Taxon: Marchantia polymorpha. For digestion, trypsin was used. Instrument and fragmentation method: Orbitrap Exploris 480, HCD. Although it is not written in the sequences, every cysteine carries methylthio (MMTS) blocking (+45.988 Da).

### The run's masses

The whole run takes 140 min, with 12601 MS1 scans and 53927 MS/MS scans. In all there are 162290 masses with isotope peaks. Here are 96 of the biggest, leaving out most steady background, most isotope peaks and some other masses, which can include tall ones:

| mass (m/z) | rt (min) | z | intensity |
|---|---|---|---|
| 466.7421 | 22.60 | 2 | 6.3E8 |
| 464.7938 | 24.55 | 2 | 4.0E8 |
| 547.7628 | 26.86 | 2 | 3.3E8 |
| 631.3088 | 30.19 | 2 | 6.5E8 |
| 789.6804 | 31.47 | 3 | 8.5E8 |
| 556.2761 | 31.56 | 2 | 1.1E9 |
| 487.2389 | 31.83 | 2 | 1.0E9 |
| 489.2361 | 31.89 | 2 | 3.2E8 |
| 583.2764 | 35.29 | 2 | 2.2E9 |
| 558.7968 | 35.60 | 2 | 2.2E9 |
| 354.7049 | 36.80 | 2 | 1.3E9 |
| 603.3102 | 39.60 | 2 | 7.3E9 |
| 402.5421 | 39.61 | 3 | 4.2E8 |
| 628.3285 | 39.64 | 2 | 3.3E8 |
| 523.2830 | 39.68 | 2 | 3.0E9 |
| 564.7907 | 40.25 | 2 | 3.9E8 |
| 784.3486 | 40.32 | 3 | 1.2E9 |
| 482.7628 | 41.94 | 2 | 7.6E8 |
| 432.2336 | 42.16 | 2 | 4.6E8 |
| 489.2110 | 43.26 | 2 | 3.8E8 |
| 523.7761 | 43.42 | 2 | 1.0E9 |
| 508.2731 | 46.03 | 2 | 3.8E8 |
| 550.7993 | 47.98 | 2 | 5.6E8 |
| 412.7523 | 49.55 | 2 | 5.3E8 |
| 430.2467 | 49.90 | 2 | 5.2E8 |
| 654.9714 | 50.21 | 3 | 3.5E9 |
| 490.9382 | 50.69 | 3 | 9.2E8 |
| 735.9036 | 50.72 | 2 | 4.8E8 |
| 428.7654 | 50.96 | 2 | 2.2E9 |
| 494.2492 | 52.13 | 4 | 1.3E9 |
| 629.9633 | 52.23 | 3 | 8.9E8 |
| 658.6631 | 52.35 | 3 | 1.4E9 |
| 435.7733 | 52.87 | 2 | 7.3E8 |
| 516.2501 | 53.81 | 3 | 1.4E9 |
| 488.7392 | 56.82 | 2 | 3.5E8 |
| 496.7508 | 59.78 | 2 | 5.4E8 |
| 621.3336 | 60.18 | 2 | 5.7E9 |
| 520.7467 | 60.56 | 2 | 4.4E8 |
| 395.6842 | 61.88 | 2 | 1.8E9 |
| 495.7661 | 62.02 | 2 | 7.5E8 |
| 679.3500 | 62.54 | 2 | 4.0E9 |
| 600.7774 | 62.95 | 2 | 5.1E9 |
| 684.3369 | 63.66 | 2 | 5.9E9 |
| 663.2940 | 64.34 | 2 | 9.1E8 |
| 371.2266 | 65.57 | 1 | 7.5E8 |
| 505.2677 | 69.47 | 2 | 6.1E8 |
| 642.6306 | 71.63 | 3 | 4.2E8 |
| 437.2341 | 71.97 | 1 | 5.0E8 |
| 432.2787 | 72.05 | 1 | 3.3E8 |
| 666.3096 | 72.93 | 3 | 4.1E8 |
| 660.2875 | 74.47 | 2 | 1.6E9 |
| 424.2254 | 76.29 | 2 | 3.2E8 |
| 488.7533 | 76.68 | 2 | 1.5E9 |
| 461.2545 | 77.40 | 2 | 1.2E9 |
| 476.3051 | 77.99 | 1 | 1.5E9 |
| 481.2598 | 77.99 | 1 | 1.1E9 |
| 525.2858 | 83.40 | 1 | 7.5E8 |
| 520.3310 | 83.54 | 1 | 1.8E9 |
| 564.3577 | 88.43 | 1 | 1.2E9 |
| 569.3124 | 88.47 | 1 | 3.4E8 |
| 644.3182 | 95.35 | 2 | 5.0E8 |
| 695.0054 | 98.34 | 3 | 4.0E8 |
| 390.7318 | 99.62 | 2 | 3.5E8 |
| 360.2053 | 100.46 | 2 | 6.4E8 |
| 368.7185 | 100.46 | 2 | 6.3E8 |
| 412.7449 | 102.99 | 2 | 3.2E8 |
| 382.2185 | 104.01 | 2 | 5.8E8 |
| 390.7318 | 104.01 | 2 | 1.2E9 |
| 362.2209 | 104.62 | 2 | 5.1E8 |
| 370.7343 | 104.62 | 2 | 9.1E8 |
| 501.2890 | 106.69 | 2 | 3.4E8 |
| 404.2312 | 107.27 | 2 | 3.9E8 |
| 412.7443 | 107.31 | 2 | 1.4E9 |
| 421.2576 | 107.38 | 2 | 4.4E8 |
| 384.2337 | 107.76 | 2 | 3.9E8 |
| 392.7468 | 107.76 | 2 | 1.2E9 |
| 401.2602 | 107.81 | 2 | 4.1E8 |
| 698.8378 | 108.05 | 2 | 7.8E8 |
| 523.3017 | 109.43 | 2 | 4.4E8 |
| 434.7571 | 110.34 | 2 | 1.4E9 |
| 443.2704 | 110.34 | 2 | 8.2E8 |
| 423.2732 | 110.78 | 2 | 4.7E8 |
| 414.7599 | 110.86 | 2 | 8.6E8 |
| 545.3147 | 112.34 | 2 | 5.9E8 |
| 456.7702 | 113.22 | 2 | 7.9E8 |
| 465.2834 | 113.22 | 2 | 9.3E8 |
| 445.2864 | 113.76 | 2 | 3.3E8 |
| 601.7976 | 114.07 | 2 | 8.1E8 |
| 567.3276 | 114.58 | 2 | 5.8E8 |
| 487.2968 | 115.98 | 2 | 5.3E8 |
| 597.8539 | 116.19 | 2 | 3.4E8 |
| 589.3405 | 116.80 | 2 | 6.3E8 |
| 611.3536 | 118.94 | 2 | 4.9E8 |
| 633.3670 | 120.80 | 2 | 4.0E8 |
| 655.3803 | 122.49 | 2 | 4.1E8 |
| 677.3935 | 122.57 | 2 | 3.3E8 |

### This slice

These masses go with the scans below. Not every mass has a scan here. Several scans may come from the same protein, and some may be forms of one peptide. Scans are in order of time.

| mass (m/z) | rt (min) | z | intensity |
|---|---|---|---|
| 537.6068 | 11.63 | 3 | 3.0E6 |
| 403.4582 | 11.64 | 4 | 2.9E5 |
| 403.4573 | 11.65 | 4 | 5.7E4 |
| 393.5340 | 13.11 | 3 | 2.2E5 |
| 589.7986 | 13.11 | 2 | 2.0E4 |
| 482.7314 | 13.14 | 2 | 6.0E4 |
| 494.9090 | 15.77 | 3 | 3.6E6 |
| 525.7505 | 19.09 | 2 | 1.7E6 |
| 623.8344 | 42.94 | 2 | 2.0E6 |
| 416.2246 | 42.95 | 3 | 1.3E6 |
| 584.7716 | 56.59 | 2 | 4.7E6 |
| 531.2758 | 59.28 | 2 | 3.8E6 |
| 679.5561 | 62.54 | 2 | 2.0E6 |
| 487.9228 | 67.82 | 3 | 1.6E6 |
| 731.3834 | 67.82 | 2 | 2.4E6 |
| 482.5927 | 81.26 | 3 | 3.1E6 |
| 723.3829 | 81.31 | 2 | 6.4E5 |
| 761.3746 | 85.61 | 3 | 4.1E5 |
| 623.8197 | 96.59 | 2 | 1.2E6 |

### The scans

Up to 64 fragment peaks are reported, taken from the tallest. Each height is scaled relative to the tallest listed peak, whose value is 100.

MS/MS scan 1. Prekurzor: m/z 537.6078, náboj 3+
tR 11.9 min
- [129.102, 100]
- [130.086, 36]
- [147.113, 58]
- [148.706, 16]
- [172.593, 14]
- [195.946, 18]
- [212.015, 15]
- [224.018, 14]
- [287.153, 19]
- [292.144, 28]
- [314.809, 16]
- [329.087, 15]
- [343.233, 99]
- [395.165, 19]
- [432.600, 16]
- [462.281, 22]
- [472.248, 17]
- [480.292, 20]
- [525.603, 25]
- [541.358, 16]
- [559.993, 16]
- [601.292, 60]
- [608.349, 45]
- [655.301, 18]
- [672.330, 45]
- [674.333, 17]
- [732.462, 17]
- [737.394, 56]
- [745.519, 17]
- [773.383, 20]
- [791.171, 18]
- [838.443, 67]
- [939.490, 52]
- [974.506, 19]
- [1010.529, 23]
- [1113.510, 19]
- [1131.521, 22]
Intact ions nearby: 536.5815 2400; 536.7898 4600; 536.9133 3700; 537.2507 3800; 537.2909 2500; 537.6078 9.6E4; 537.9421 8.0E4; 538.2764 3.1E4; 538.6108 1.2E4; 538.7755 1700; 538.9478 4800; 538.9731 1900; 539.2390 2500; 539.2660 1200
Peptide call: KAGQSEATTEQHPVK
Posterior probability: 0.99
Protein: QLQ domain-containing protein (Mp_6g01160, A0AAF6BMA9)
Ion assignments:
y1-H2O+: 129.102
y3+: 343.233
y7+: 838.443
b6+: 601.292
y1+: 147.113
y6+: 737.394
y8+: 939.490
y5+: 608.349
b7+: 672.330
y1-NH3+: 130.086
b6-H2O++: 292.144
y9+: 1010.529
y4-H2O+: 462.281
b11+: 1131.521
b8+: 773.383
y4+: 480.292
internal EQH: 395.165
b11-H2O+: 1113.510
b7-NH3+: 655.301
b5+: 472.248

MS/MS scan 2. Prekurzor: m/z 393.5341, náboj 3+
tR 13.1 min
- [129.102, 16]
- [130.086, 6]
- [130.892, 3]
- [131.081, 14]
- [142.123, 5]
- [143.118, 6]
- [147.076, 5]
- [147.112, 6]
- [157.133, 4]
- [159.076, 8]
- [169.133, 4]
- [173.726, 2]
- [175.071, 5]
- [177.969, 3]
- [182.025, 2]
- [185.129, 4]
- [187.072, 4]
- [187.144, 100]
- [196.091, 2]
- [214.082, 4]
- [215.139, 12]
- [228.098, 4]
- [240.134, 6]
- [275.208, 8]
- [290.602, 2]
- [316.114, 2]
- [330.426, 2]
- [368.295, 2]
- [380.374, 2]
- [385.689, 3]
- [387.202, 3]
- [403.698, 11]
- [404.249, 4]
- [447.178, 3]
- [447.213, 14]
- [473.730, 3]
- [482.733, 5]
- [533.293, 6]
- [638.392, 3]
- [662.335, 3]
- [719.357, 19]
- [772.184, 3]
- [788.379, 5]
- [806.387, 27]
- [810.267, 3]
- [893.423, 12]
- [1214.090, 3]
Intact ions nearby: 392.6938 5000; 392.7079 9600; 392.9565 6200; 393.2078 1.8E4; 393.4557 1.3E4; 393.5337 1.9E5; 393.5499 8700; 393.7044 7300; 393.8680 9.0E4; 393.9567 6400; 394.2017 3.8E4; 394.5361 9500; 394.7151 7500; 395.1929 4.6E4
Peptide call: TLASSGEEEKK
Posterior probability: 0.99
Protein: QLQ domain-containing protein (Mp_6g01160, A0AAF6BMA9)
Ion assignments:
a2+: 187.144
y7+: 806.387
y6+: 719.357
y1-H2O+: 129.102
y8++: 447.213
internal AS-CO: 131.081
y8+: 893.423
b2+: 215.139
y7++: 403.698
y2+: 275.208
internal AS: 159.076
y4+: 533.293
y1+: 147.112
y1-NH3+: 130.086
y9++: 482.733
internal SS-CO: 147.076
internal SS: 175.071
y7-H2O+: 788.379
internal LA: 185.129
internal GE: 187.072
internal LA-CO: 157.133
y3+: 404.249
y9-H2O++: 473.730
y5+: 662.335
internal GEE: 316.114

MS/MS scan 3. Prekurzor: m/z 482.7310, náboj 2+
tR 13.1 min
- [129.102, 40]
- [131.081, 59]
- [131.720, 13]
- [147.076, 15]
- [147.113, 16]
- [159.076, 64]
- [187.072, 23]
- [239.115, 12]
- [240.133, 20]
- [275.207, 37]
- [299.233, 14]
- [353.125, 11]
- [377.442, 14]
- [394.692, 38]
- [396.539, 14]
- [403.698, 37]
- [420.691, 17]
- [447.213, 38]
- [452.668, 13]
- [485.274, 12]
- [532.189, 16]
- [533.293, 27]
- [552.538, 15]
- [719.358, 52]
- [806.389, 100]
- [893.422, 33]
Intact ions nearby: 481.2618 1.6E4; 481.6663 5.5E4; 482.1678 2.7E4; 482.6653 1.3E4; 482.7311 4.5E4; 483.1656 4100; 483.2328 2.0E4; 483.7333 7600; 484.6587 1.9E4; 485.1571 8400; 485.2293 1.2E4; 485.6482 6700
Compared with scan 2, the neutral mass is about 214.13 Da lighter. Shared peaks include that scan's y1+, y2+, y4+, y6+, y7+, y7++, y8+ and y8++.
Peptide call: ASSGEEEKK
Posterior probability: 0.99
Protein: QLQ domain-containing protein (Mp_6g01160, A0AAF6BMA9)
Ion assignments:
y7+: 806.389
b2+: 159.076
a2+: 131.081
y6+: 719.358
y1-H2O+: 129.102
y8++: 447.213
y7-H2O++: 394.692
y2+: 275.207
y7++: 403.698
y8+: 893.422
y4+: 533.293
internal GE: 187.072
y1+: 147.113

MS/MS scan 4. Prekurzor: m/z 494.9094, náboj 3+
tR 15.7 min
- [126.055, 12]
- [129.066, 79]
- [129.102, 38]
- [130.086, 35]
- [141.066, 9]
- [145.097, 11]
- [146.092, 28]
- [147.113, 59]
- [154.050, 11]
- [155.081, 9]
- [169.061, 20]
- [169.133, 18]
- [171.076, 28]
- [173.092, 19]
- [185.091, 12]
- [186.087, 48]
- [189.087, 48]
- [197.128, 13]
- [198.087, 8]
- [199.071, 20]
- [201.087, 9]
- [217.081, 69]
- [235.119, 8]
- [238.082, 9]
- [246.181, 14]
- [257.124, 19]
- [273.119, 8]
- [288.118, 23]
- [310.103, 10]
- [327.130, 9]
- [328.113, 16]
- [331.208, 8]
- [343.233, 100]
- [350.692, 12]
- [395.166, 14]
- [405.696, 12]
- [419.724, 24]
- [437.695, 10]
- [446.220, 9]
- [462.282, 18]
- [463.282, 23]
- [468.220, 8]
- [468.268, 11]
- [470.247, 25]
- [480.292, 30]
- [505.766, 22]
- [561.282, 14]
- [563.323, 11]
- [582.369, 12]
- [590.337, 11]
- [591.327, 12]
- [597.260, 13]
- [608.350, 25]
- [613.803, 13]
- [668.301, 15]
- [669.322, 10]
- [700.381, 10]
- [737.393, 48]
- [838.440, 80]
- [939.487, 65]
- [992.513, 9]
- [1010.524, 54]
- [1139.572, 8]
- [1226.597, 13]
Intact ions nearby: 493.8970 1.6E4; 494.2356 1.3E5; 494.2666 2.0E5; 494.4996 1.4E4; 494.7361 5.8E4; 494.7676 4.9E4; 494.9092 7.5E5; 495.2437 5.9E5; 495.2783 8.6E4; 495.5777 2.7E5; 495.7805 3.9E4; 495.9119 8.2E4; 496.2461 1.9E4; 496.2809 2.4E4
Against scan 1, the neutral mass is about 128.10 Da lighter. The peaks in common include scan 1's y1+, y3+, y4+, y5+, y6+, y7+, y8+ and y9+.
Peptide call: AGQSEATTEQHPVK
Posterior probability: 0.99
Protein: QLQ domain-containing protein (Mp_6g01160, A0AAF6BMA9)
Ion assignments:
y3+: 343.233
y7+: 838.440
b2+: 129.066
internal SE: 217.081
y8+: 939.487
y1+: 147.113
y9+: 1010.524
internal GQ: 186.087
internal SE-CO: 189.087
y6+: 737.393
y1-H2O+: 129.102
y1-NH3+: 130.086
y4+: 480.292
y5+: 608.350
y8++: 470.247
y7++: 419.724
internal SEA: 288.118
y9++: 505.766
internal SE-H2O: 199.071
b3+: 257.124
internal AT: 173.092
internal PV-CO: 169.133
y4-H2O+: 462.282
internal EQH: 395.166
y10-H2O++: 561.282
y2+: 246.181
internal PV: 197.128
y11++: 613.803
y11+: 1226.597
y5-NH3+: 591.327
internal AT-CO: 145.097
y12-NH3++: 669.322
b4-NH3+: 327.130
internal EA: 201.087
internal AT-H2O: 155.081
y9-H2O+: 992.513
y10+: 1139.572
internal GQS: 273.119
internal HP: 235.119

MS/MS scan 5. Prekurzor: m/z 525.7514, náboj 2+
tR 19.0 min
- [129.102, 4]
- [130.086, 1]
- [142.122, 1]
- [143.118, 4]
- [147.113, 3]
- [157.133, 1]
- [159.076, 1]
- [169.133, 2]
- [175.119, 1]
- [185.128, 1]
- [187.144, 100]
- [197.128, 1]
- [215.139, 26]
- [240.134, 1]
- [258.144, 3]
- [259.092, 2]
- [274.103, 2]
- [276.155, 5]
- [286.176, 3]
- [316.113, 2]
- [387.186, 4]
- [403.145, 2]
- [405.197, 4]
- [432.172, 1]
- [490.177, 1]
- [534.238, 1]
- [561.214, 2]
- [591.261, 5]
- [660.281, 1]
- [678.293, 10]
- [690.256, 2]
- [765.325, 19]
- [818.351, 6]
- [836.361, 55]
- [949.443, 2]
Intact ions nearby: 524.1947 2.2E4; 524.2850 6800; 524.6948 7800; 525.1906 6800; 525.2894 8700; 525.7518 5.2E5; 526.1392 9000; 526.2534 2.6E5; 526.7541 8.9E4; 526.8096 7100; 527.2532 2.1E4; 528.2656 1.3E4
Against scan 2, this peptide measures about 128.09 Da lighter. The peaks in common include that scan's b2+ and y1+. Shifted by that mass: that scan's y3+ to 276.155 (y2+ here), y4+ to 405.197 (y3+ here), y5+ to 534.238 (y4+ here), y6+ to 591.261 (y5+ here), y7+ to 678.293 (y6+ here).
Peptide call: TLASSGEEEK
Posterior probability: 0.99
Protein: QLQ domain-containing protein (Mp_6g01160, A0AAF6BMA9)
Ion assignments:
a2+: 187.144
y8+: 836.361
b2+: 215.139
y7+: 765.325
y6+: 678.293
y8-H2O+: 818.351
y5+: 591.261
y2+: 276.155
y3-H2O+: 387.186
y1-H2O+: 129.102
y3+: 405.197
b3+: 286.176
y2-H2O+: 258.144
y1+: 147.113
internal SGEE: 403.145
internal SGE: 274.103
internal GEE: 316.113
y9+: 949.443
internal EE: 259.092
internal LA: 185.128
internal AS: 159.076
y4+: 534.238
y1-NH3+: 130.086
y6-H2O+: 660.281
internal LA-CO: 157.133
b2-H2O+: 197.128

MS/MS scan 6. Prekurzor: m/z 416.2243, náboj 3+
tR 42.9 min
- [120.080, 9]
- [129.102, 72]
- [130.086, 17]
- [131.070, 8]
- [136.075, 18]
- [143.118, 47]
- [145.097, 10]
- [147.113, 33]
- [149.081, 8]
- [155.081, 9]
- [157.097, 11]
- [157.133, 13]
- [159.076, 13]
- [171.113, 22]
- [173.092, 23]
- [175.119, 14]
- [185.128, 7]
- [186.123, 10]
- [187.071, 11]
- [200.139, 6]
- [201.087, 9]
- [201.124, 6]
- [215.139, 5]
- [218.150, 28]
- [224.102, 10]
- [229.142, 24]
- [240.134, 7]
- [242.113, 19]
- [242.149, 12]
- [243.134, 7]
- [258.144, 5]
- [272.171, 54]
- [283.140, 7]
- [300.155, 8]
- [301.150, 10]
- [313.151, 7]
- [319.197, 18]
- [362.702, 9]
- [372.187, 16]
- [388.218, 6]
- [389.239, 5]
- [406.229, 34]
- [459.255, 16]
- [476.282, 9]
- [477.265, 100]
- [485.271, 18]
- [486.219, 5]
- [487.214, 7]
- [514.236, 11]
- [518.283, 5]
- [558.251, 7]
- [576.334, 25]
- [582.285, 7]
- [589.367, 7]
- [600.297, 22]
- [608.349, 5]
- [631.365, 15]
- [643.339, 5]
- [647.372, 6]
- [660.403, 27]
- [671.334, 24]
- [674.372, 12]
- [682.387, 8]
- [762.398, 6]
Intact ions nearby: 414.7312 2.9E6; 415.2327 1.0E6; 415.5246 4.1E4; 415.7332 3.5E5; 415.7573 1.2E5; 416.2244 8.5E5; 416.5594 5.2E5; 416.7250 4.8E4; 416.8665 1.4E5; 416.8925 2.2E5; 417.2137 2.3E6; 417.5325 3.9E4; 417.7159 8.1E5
Peptide call: GKDALDAVASTAK
Posterior probability: 0.99
Protein: QLQ domain-containing protein (Mp_6g01160, A0AAF6BMA9)
Ion assignments:
y5+: 477.265
y1-H2O+: 129.102
internal AV-CO: 143.118
y4+: 406.229
y1+: 147.113
y2+: 218.150
y6+: 576.334
b7+: 671.334
internal TA: 173.092
internal AV: 171.113
b6+: 600.297
y3+: 319.197
b5+: 485.271
y1-NH3+: 130.086
y5-H2O+: 459.255
b4+: 372.187
internal AS: 159.076
internal AL-CO: 157.133
internal AVA: 242.149
internal DA: 187.071
internal TA-CO: 145.097
b3+: 301.150
b2+: 186.123
internal TA-H2O: 155.081
internal DAL: 300.155
internal AL: 185.128
b6-H2O+: 582.285
internal VAS-H2O: 240.134
b3-H2O+: 283.140
y7+: 647.372
y4-H2O+: 388.218
y2-H2O+: 200.139
y2-NH3+: 201.124
y8+: 762.398
a7+: 643.339
internal VAS: 258.144

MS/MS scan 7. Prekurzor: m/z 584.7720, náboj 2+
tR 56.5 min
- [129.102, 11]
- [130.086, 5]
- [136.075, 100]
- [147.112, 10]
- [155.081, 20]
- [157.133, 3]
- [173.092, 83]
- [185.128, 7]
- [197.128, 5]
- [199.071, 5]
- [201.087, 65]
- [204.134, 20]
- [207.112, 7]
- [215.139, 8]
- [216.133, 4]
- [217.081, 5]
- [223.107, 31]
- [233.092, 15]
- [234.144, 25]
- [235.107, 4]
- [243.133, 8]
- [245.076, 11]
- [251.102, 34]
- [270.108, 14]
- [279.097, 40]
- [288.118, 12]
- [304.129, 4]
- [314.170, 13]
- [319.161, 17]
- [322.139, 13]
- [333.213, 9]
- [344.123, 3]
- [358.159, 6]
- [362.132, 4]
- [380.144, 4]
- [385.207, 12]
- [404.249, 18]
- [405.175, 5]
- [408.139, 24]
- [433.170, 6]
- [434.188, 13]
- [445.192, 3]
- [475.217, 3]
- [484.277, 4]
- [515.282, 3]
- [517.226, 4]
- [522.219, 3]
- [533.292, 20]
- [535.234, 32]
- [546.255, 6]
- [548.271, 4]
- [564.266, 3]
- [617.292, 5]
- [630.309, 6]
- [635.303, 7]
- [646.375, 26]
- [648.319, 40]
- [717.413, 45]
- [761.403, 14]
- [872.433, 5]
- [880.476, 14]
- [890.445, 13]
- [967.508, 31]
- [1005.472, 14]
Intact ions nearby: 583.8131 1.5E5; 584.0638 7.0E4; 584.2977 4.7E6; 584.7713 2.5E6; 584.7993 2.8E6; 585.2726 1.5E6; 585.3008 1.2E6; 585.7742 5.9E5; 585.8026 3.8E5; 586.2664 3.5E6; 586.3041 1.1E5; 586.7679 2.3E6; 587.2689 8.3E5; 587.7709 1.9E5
Peptide call: YDEILTDDGK
Posterior probability: 0.99
Protein: QLQ domain-containing protein (Mp_6g01160, A0AAF6BMA9)
Ion assignments:
immonium Y: 136.075
y6+: 648.319
b2+: 279.097
a2+: 251.102
y5+: 535.234
b3+: 408.139
y2+: 204.134
y3+: 319.161
y9+: 1005.472
y7+: 761.403
y8+: 890.445
y4+: 434.188
y1-H2O+: 129.102
y1+: 147.112
internal DEI: 358.159
y6-H2O+: 630.309
y8-H2O+: 872.433
y1-NH3+: 130.086
a3+: 380.144
y5-H2O+: 517.226
internal LTDD: 445.192

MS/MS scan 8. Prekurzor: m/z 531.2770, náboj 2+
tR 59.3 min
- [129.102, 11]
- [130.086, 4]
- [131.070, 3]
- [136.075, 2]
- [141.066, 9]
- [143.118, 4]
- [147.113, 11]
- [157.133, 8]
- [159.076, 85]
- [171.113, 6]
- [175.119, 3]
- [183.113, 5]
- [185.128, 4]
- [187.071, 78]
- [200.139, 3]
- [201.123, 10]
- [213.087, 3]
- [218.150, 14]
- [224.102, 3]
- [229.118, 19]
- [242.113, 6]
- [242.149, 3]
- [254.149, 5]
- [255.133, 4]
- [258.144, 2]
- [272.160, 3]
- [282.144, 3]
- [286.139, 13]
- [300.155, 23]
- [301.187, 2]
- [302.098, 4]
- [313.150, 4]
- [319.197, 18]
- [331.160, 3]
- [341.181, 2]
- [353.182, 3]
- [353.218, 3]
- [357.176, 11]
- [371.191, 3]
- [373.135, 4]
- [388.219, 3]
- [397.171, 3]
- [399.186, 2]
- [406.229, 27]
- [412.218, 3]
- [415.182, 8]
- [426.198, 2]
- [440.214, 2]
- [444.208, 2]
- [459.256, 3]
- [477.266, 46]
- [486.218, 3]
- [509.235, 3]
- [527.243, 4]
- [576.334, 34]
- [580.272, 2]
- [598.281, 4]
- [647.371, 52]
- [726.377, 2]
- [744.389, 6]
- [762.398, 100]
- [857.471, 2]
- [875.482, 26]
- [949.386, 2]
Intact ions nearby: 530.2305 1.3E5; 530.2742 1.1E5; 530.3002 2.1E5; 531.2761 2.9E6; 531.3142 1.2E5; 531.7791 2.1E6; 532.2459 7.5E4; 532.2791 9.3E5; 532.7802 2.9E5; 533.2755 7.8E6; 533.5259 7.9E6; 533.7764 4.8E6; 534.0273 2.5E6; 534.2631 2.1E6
Against scan 6, this peptide measures about 185.11 Da lighter. Recurring here: that scan's y1+, y2+, y3+, y4+, y5+, y6+, y7+ and y8+. Moved by the same mass: that scan's b4+ to 187.071 (b2+ here), b5+ to 300.155 (b3+ here), b6+ to 415.182 (b4+ here), b7+ to 486.218 (b5+ here).
Peptide call: DALDAVASTAK
Posterior probability: 0.99
Protein: QLQ domain-containing protein (Mp_6g01160, A0AAF6BMA9)
Ion assignments:
y8+: 762.398
a2+: 159.076
b2+: 187.071
y7+: 647.371
y5+: 477.266
y6+: 576.334
y4+: 406.229
y9+: 875.482
b3+: 300.155
internal LD: 229.118
y3+: 319.197
y2+: 218.150
internal DAV: 286.139
y1-H2O+: 129.102
internal DAVA: 357.176
y1+: 147.113
y2-NH3+: 201.123
internal AL-CO: 157.133
b4+: 415.182
y8-H2O+: 744.389
internal AV: 171.113
y1-NH3+: 130.086
internal AV-CO: 143.118
internal AL: 185.128
a3+: 272.160
b5+: 486.218
y5-H2O+: 459.256
b3-H2O+: 282.144
internal ASTA: 331.160
y4-H2O+: 388.219
internal AVA: 242.149
internal ALDA: 371.191
b4-H2O+: 397.171
y2-H2O+: 200.139
y3-H2O+: 301.187
y9-H2O+: 857.471
internal VAS: 258.144

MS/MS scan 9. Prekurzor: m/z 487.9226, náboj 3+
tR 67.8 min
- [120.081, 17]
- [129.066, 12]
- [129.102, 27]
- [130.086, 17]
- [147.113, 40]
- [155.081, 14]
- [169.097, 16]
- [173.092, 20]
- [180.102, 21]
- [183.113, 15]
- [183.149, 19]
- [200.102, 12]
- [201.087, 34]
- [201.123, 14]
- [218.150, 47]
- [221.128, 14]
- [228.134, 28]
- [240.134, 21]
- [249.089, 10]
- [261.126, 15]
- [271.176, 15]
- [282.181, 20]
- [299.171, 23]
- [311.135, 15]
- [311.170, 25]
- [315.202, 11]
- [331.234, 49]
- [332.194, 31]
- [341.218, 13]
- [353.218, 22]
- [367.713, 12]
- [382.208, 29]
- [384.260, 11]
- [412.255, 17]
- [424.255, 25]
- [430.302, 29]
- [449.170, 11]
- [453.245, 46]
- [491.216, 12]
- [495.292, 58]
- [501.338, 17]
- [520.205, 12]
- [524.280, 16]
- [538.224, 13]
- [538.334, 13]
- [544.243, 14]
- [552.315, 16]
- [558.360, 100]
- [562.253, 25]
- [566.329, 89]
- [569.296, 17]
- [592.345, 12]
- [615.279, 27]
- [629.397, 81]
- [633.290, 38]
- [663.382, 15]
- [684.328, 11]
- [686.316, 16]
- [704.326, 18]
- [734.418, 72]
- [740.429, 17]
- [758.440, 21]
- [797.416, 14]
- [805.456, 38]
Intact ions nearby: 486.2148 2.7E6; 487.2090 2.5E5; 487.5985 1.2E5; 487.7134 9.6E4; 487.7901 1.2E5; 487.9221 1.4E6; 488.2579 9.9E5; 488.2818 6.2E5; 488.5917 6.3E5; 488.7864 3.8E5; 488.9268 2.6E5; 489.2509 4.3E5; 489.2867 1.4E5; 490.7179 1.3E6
Peptide call: LM[Oxidation]TEAAAEAGAVLAK
Posterior probability: 0.99
Protein: QLQ domain-containing protein (Mp_6g01160, A0AAF6BMA9)
Ion assignments:
y6+: 558.360
y7+: 629.397
y3+: 331.234
y2+: 218.150
y1+: 147.113
b6+: 633.290
y4+: 430.302
internal GAV: 228.134
b6-H2O+: 615.279
y1-H2O+: 129.102
b5+: 562.253
internal AGAV: 299.171
y8+: 758.440
b7+: 704.326
y8-H2O+: 740.429
y1-NH3+: 130.086
b6-CH4SO+: 569.296
y5+: 501.338
b7-H2O+: 686.316
b2+: 261.126
b5-H2O+: 544.243
y2-NH3+: 201.123
internal GAVL: 341.218
internal AGA: 200.102
b4+: 491.216
y7++: 315.202
internal M[Oxidation]TEA: 449.170

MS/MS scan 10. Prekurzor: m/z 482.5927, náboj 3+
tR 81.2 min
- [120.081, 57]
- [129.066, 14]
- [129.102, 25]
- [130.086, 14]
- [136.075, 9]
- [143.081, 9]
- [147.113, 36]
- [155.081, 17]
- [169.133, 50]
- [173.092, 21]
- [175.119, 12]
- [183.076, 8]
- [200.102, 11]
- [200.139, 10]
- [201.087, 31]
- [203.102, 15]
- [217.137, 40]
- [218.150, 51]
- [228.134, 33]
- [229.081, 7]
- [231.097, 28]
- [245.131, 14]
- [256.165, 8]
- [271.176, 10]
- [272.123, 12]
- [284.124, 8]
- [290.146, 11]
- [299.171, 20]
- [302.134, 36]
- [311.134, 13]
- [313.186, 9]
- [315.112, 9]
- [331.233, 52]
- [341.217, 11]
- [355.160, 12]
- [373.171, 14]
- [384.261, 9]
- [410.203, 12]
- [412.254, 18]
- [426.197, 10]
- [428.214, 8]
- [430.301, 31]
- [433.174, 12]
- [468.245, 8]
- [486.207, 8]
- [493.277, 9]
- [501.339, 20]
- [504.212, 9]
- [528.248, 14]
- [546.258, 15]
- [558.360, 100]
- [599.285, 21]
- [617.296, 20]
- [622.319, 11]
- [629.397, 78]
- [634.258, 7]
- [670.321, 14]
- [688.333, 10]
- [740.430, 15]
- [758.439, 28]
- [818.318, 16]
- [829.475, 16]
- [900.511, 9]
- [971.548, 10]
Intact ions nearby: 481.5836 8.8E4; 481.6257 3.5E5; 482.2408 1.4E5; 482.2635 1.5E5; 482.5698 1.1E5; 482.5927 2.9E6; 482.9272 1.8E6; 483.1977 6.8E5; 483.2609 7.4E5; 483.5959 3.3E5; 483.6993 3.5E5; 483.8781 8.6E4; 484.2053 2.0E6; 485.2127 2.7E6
Against scan 9, the neutral mass is about 15.99 Da lighter. Recurring here: that scan's y1+, y2+, y3+, y4+, y5+, y6+, y7+ and y8+. Moved by the same mass: scan 9's b2+ to 245.131, b5+ to 546.258, b6+ to 617.296, b7+ to 688.333.
Peptide call: LMTEAAAEAGAVLAK
Posterior probability: 0.99
Protein: QLQ domain-containing protein (Mp_6g01160, A0AAF6BMA9)
Ion assignments:
y6+: 558.360
y7+: 629.397
y3+: 331.233
y2+: 218.150
a2+: 217.137
y1+: 147.113
internal TEA: 302.134
internal GAV: 228.134
internal EA: 201.087
y4+: 430.301
internal TE: 231.097
y8+: 758.439
y1-H2O+: 129.102
internal EA-CO: 173.092
b6-H2O+: 599.285
y5+: 501.339
b6+: 617.296
internal AGAV: 299.171
y9+: 829.475
b5+: 546.258
internal TE-CO: 203.102
y8-H2O+: 740.430
b7-H2O+: 670.321
y1-NH3+: 130.086
b2+: 245.131
internal TEAA: 373.171
internal AG: 129.066
b5-H2O+: 528.248
internal EAA: 272.123
internal MTEA: 433.174
internal GAVL: 341.217
internal AGA: 200.102
y11+: 971.548
b7+: 688.333
y2-H2O+: 200.139
internal AA: 143.081
y10+: 900.511
internal EA-H2O: 183.076
internal TEA-H2O: 284.124

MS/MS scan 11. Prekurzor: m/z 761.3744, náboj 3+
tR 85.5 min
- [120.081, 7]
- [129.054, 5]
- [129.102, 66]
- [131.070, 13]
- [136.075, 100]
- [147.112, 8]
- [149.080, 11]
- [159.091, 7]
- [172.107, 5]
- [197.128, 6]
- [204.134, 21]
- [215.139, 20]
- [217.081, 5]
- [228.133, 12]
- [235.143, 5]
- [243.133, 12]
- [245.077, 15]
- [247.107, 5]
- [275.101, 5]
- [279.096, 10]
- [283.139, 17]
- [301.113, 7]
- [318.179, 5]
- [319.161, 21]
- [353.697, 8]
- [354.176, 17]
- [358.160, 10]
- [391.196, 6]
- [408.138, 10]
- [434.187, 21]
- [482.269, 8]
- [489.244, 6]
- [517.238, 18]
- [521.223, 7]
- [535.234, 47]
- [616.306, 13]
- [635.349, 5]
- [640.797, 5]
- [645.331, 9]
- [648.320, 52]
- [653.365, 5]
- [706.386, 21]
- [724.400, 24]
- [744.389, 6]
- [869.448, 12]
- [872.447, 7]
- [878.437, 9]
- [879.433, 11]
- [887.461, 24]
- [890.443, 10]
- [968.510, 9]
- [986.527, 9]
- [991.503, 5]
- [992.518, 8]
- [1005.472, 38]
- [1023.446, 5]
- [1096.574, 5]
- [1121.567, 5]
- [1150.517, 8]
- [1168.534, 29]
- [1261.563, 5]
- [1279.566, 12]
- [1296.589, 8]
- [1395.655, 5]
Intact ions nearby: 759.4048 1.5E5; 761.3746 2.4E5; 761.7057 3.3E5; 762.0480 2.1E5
Relative to scan 7, this peptide measures about 1113.57 Da heavier. Recurring here: that scan's y1+, y2+, y3+, y4+, y5+, y6+, y8+ and y9+.
Peptide call: ELKPGQAYVQYDEILTDDGK
Posterior probability: 0.99
Protein: QLQ domain-containing protein (Mp_6g01160, A0AAF6BMA9)
Ion assignments:
immonium Y: 136.075
y1-H2O+: 129.102
y6+: 648.320
y5+: 535.234
y9+: 1005.472
y10+: 1168.534
b7+: 724.400
b8+: 887.461
y4+: 434.187
b7-H2O+: 706.386
y3+: 319.161
y2+: 204.134
a2+: 215.139
internal PGQAY: 517.238
internal PGQA: 354.176
internal PGQ: 283.139
internal DE: 245.077
internal PGQAYV: 616.306
y11-NH3+: 1279.566
b8-H2O+: 869.448
internal VQ: 228.133
b2+: 243.133
internal YD: 279.096
internal YDE: 408.138
internal DEI: 358.160
y8+: 890.443
b9+: 986.527
b9-H2O+: 968.510
y1+: 147.112
y11+: 1296.589
y10-H2O+: 1150.517
b7-H2O++: 353.697
internal YDEI: 521.223
internal YVQ: 391.196
b6+: 653.365
b6-H2O+: 635.349
b10-H2O+: 1096.574
y12+: 1395.655
b6-H2O++: 318.179
internal TD: 217.081

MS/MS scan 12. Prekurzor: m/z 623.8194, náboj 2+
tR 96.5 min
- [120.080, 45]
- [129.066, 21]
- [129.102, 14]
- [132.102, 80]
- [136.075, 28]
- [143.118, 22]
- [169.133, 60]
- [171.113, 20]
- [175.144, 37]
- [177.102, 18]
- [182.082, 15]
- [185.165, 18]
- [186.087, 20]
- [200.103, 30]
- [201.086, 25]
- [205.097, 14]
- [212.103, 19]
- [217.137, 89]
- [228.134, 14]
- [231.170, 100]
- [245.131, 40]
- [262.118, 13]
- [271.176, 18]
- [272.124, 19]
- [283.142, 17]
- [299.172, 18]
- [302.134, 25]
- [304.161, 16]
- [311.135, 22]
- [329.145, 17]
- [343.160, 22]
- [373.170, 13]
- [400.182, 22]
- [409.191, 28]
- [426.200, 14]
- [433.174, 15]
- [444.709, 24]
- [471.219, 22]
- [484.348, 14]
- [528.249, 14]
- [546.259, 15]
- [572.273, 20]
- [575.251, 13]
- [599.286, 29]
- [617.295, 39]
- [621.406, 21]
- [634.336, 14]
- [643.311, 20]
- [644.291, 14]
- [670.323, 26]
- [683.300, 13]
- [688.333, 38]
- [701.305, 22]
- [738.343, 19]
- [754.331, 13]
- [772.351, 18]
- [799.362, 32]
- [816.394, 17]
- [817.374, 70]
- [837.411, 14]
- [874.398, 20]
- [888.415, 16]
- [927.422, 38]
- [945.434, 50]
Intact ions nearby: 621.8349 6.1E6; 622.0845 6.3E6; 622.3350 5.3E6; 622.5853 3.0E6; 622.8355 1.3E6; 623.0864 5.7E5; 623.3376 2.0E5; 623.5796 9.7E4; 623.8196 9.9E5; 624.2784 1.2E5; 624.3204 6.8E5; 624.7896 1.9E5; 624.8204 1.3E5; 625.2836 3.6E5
Compared with scan 10, this peptide measures about 199.13 Da lighter. Recurring here: scan 10's b2+, b5+, b6+ and b7+. Shifted by that mass: scan 10's y3+ to 132.102 (y1+ here), y4+ to 231.170 (y2+ here).
Peptide call: LMTEAAAEAGAVL
Posterior probability: 0.99
Protein: QLQ domain-containing protein (Mp_6g01160, A0AAF6BMA9)
Ion assignments:
y2+: 231.170
a2+: 217.137
y1+: 132.102
b8+: 817.374
b10+: 945.434
b2+: 245.131
b6+: 617.295
b7+: 688.333
b10-H2O+: 927.422
b8-H2O+: 799.362
internal AGA: 200.103
b6-H2O+: 599.286
b7-H2O+: 670.323
internal EA: 201.086
internal TEA: 302.134
internal AV-CO: 143.118
internal EAAA: 343.160
internal AG: 129.066
internal AV: 171.113
internal EAA: 272.124
internal AGAV: 299.172
internal AEAG: 329.145
b9+: 888.415
b5+: 546.259
internal MTEA: 433.174
b5-H2O+: 528.249
internal GAV: 228.134
internal TEAA: 373.170

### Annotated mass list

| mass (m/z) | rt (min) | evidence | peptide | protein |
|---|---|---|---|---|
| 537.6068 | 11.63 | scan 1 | KAGQSEATTEQHPVK | QLQ domain-containing protein (A0AAF6BMA9) |
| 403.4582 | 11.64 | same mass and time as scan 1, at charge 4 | KAGQSEATTEQHPVK | QLQ domain-containing protein (A0AAF6BMA9) |
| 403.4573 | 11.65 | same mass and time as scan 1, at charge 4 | KAGQSEATTEQHPVK | QLQ domain-containing protein (A0AAF6BMA9) |
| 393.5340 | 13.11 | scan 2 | TLASSGEEEKK | QLQ domain-containing protein (A0AAF6BMA9) |
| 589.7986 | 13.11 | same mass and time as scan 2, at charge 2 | TLASSGEEEKK | QLQ domain-containing protein (A0AAF6BMA9) |
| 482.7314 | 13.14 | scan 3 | ASSGEEEKK | QLQ domain-containing protein (A0AAF6BMA9) |
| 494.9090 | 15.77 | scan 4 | AGQSEATTEQHPVK | QLQ domain-containing protein (A0AAF6BMA9) |
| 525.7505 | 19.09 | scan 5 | TLASSGEEEK | QLQ domain-containing protein (A0AAF6BMA9) |
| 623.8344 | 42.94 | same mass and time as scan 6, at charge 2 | GKDALDAVASTAK | QLQ domain-containing protein (A0AAF6BMA9) |
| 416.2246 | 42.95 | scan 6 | GKDALDAVASTAK | QLQ domain-containing protein (A0AAF6BMA9) |
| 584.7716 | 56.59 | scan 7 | YDEILTDDGK | QLQ domain-containing protein (A0AAF6BMA9) |
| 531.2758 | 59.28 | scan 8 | DALDAVASTAK | QLQ domain-containing protein (A0AAF6BMA9) |
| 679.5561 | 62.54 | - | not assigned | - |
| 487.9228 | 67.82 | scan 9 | LM[Oxidation]TEAAAEAGAVLAK | QLQ domain-containing protein (A0AAF6BMA9) |
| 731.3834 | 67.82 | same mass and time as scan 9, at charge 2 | LM[Oxidation]TEAAAEAGAVLAK | QLQ domain-containing protein (A0AAF6BMA9) |
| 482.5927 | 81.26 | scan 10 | LMTEAAAEAGAVLAK | QLQ domain-containing protein (A0AAF6BMA9) |
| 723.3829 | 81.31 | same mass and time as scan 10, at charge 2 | LMTEAAAEAGAVLAK | QLQ domain-containing protein (A0AAF6BMA9) |
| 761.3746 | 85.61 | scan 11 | ELKPGQAYVQYDEILTDDGK | QLQ domain-containing protein (A0AAF6BMA9) |
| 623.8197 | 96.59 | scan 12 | LMTEAAAEAGAVL | QLQ domain-containing protein (A0AAF6BMA9) |

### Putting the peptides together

- Scans 1, 2, 3, 4, 5, 6, 7, 8, 9, 10, 11 and 12: 11 peptides of QLQ domain-containing protein (Mp_6g01160, A0AAF6BMA9). These scans cover residues 544-558, 574-584, 603-617, 634-646 and 712-731 of its 1051 residues.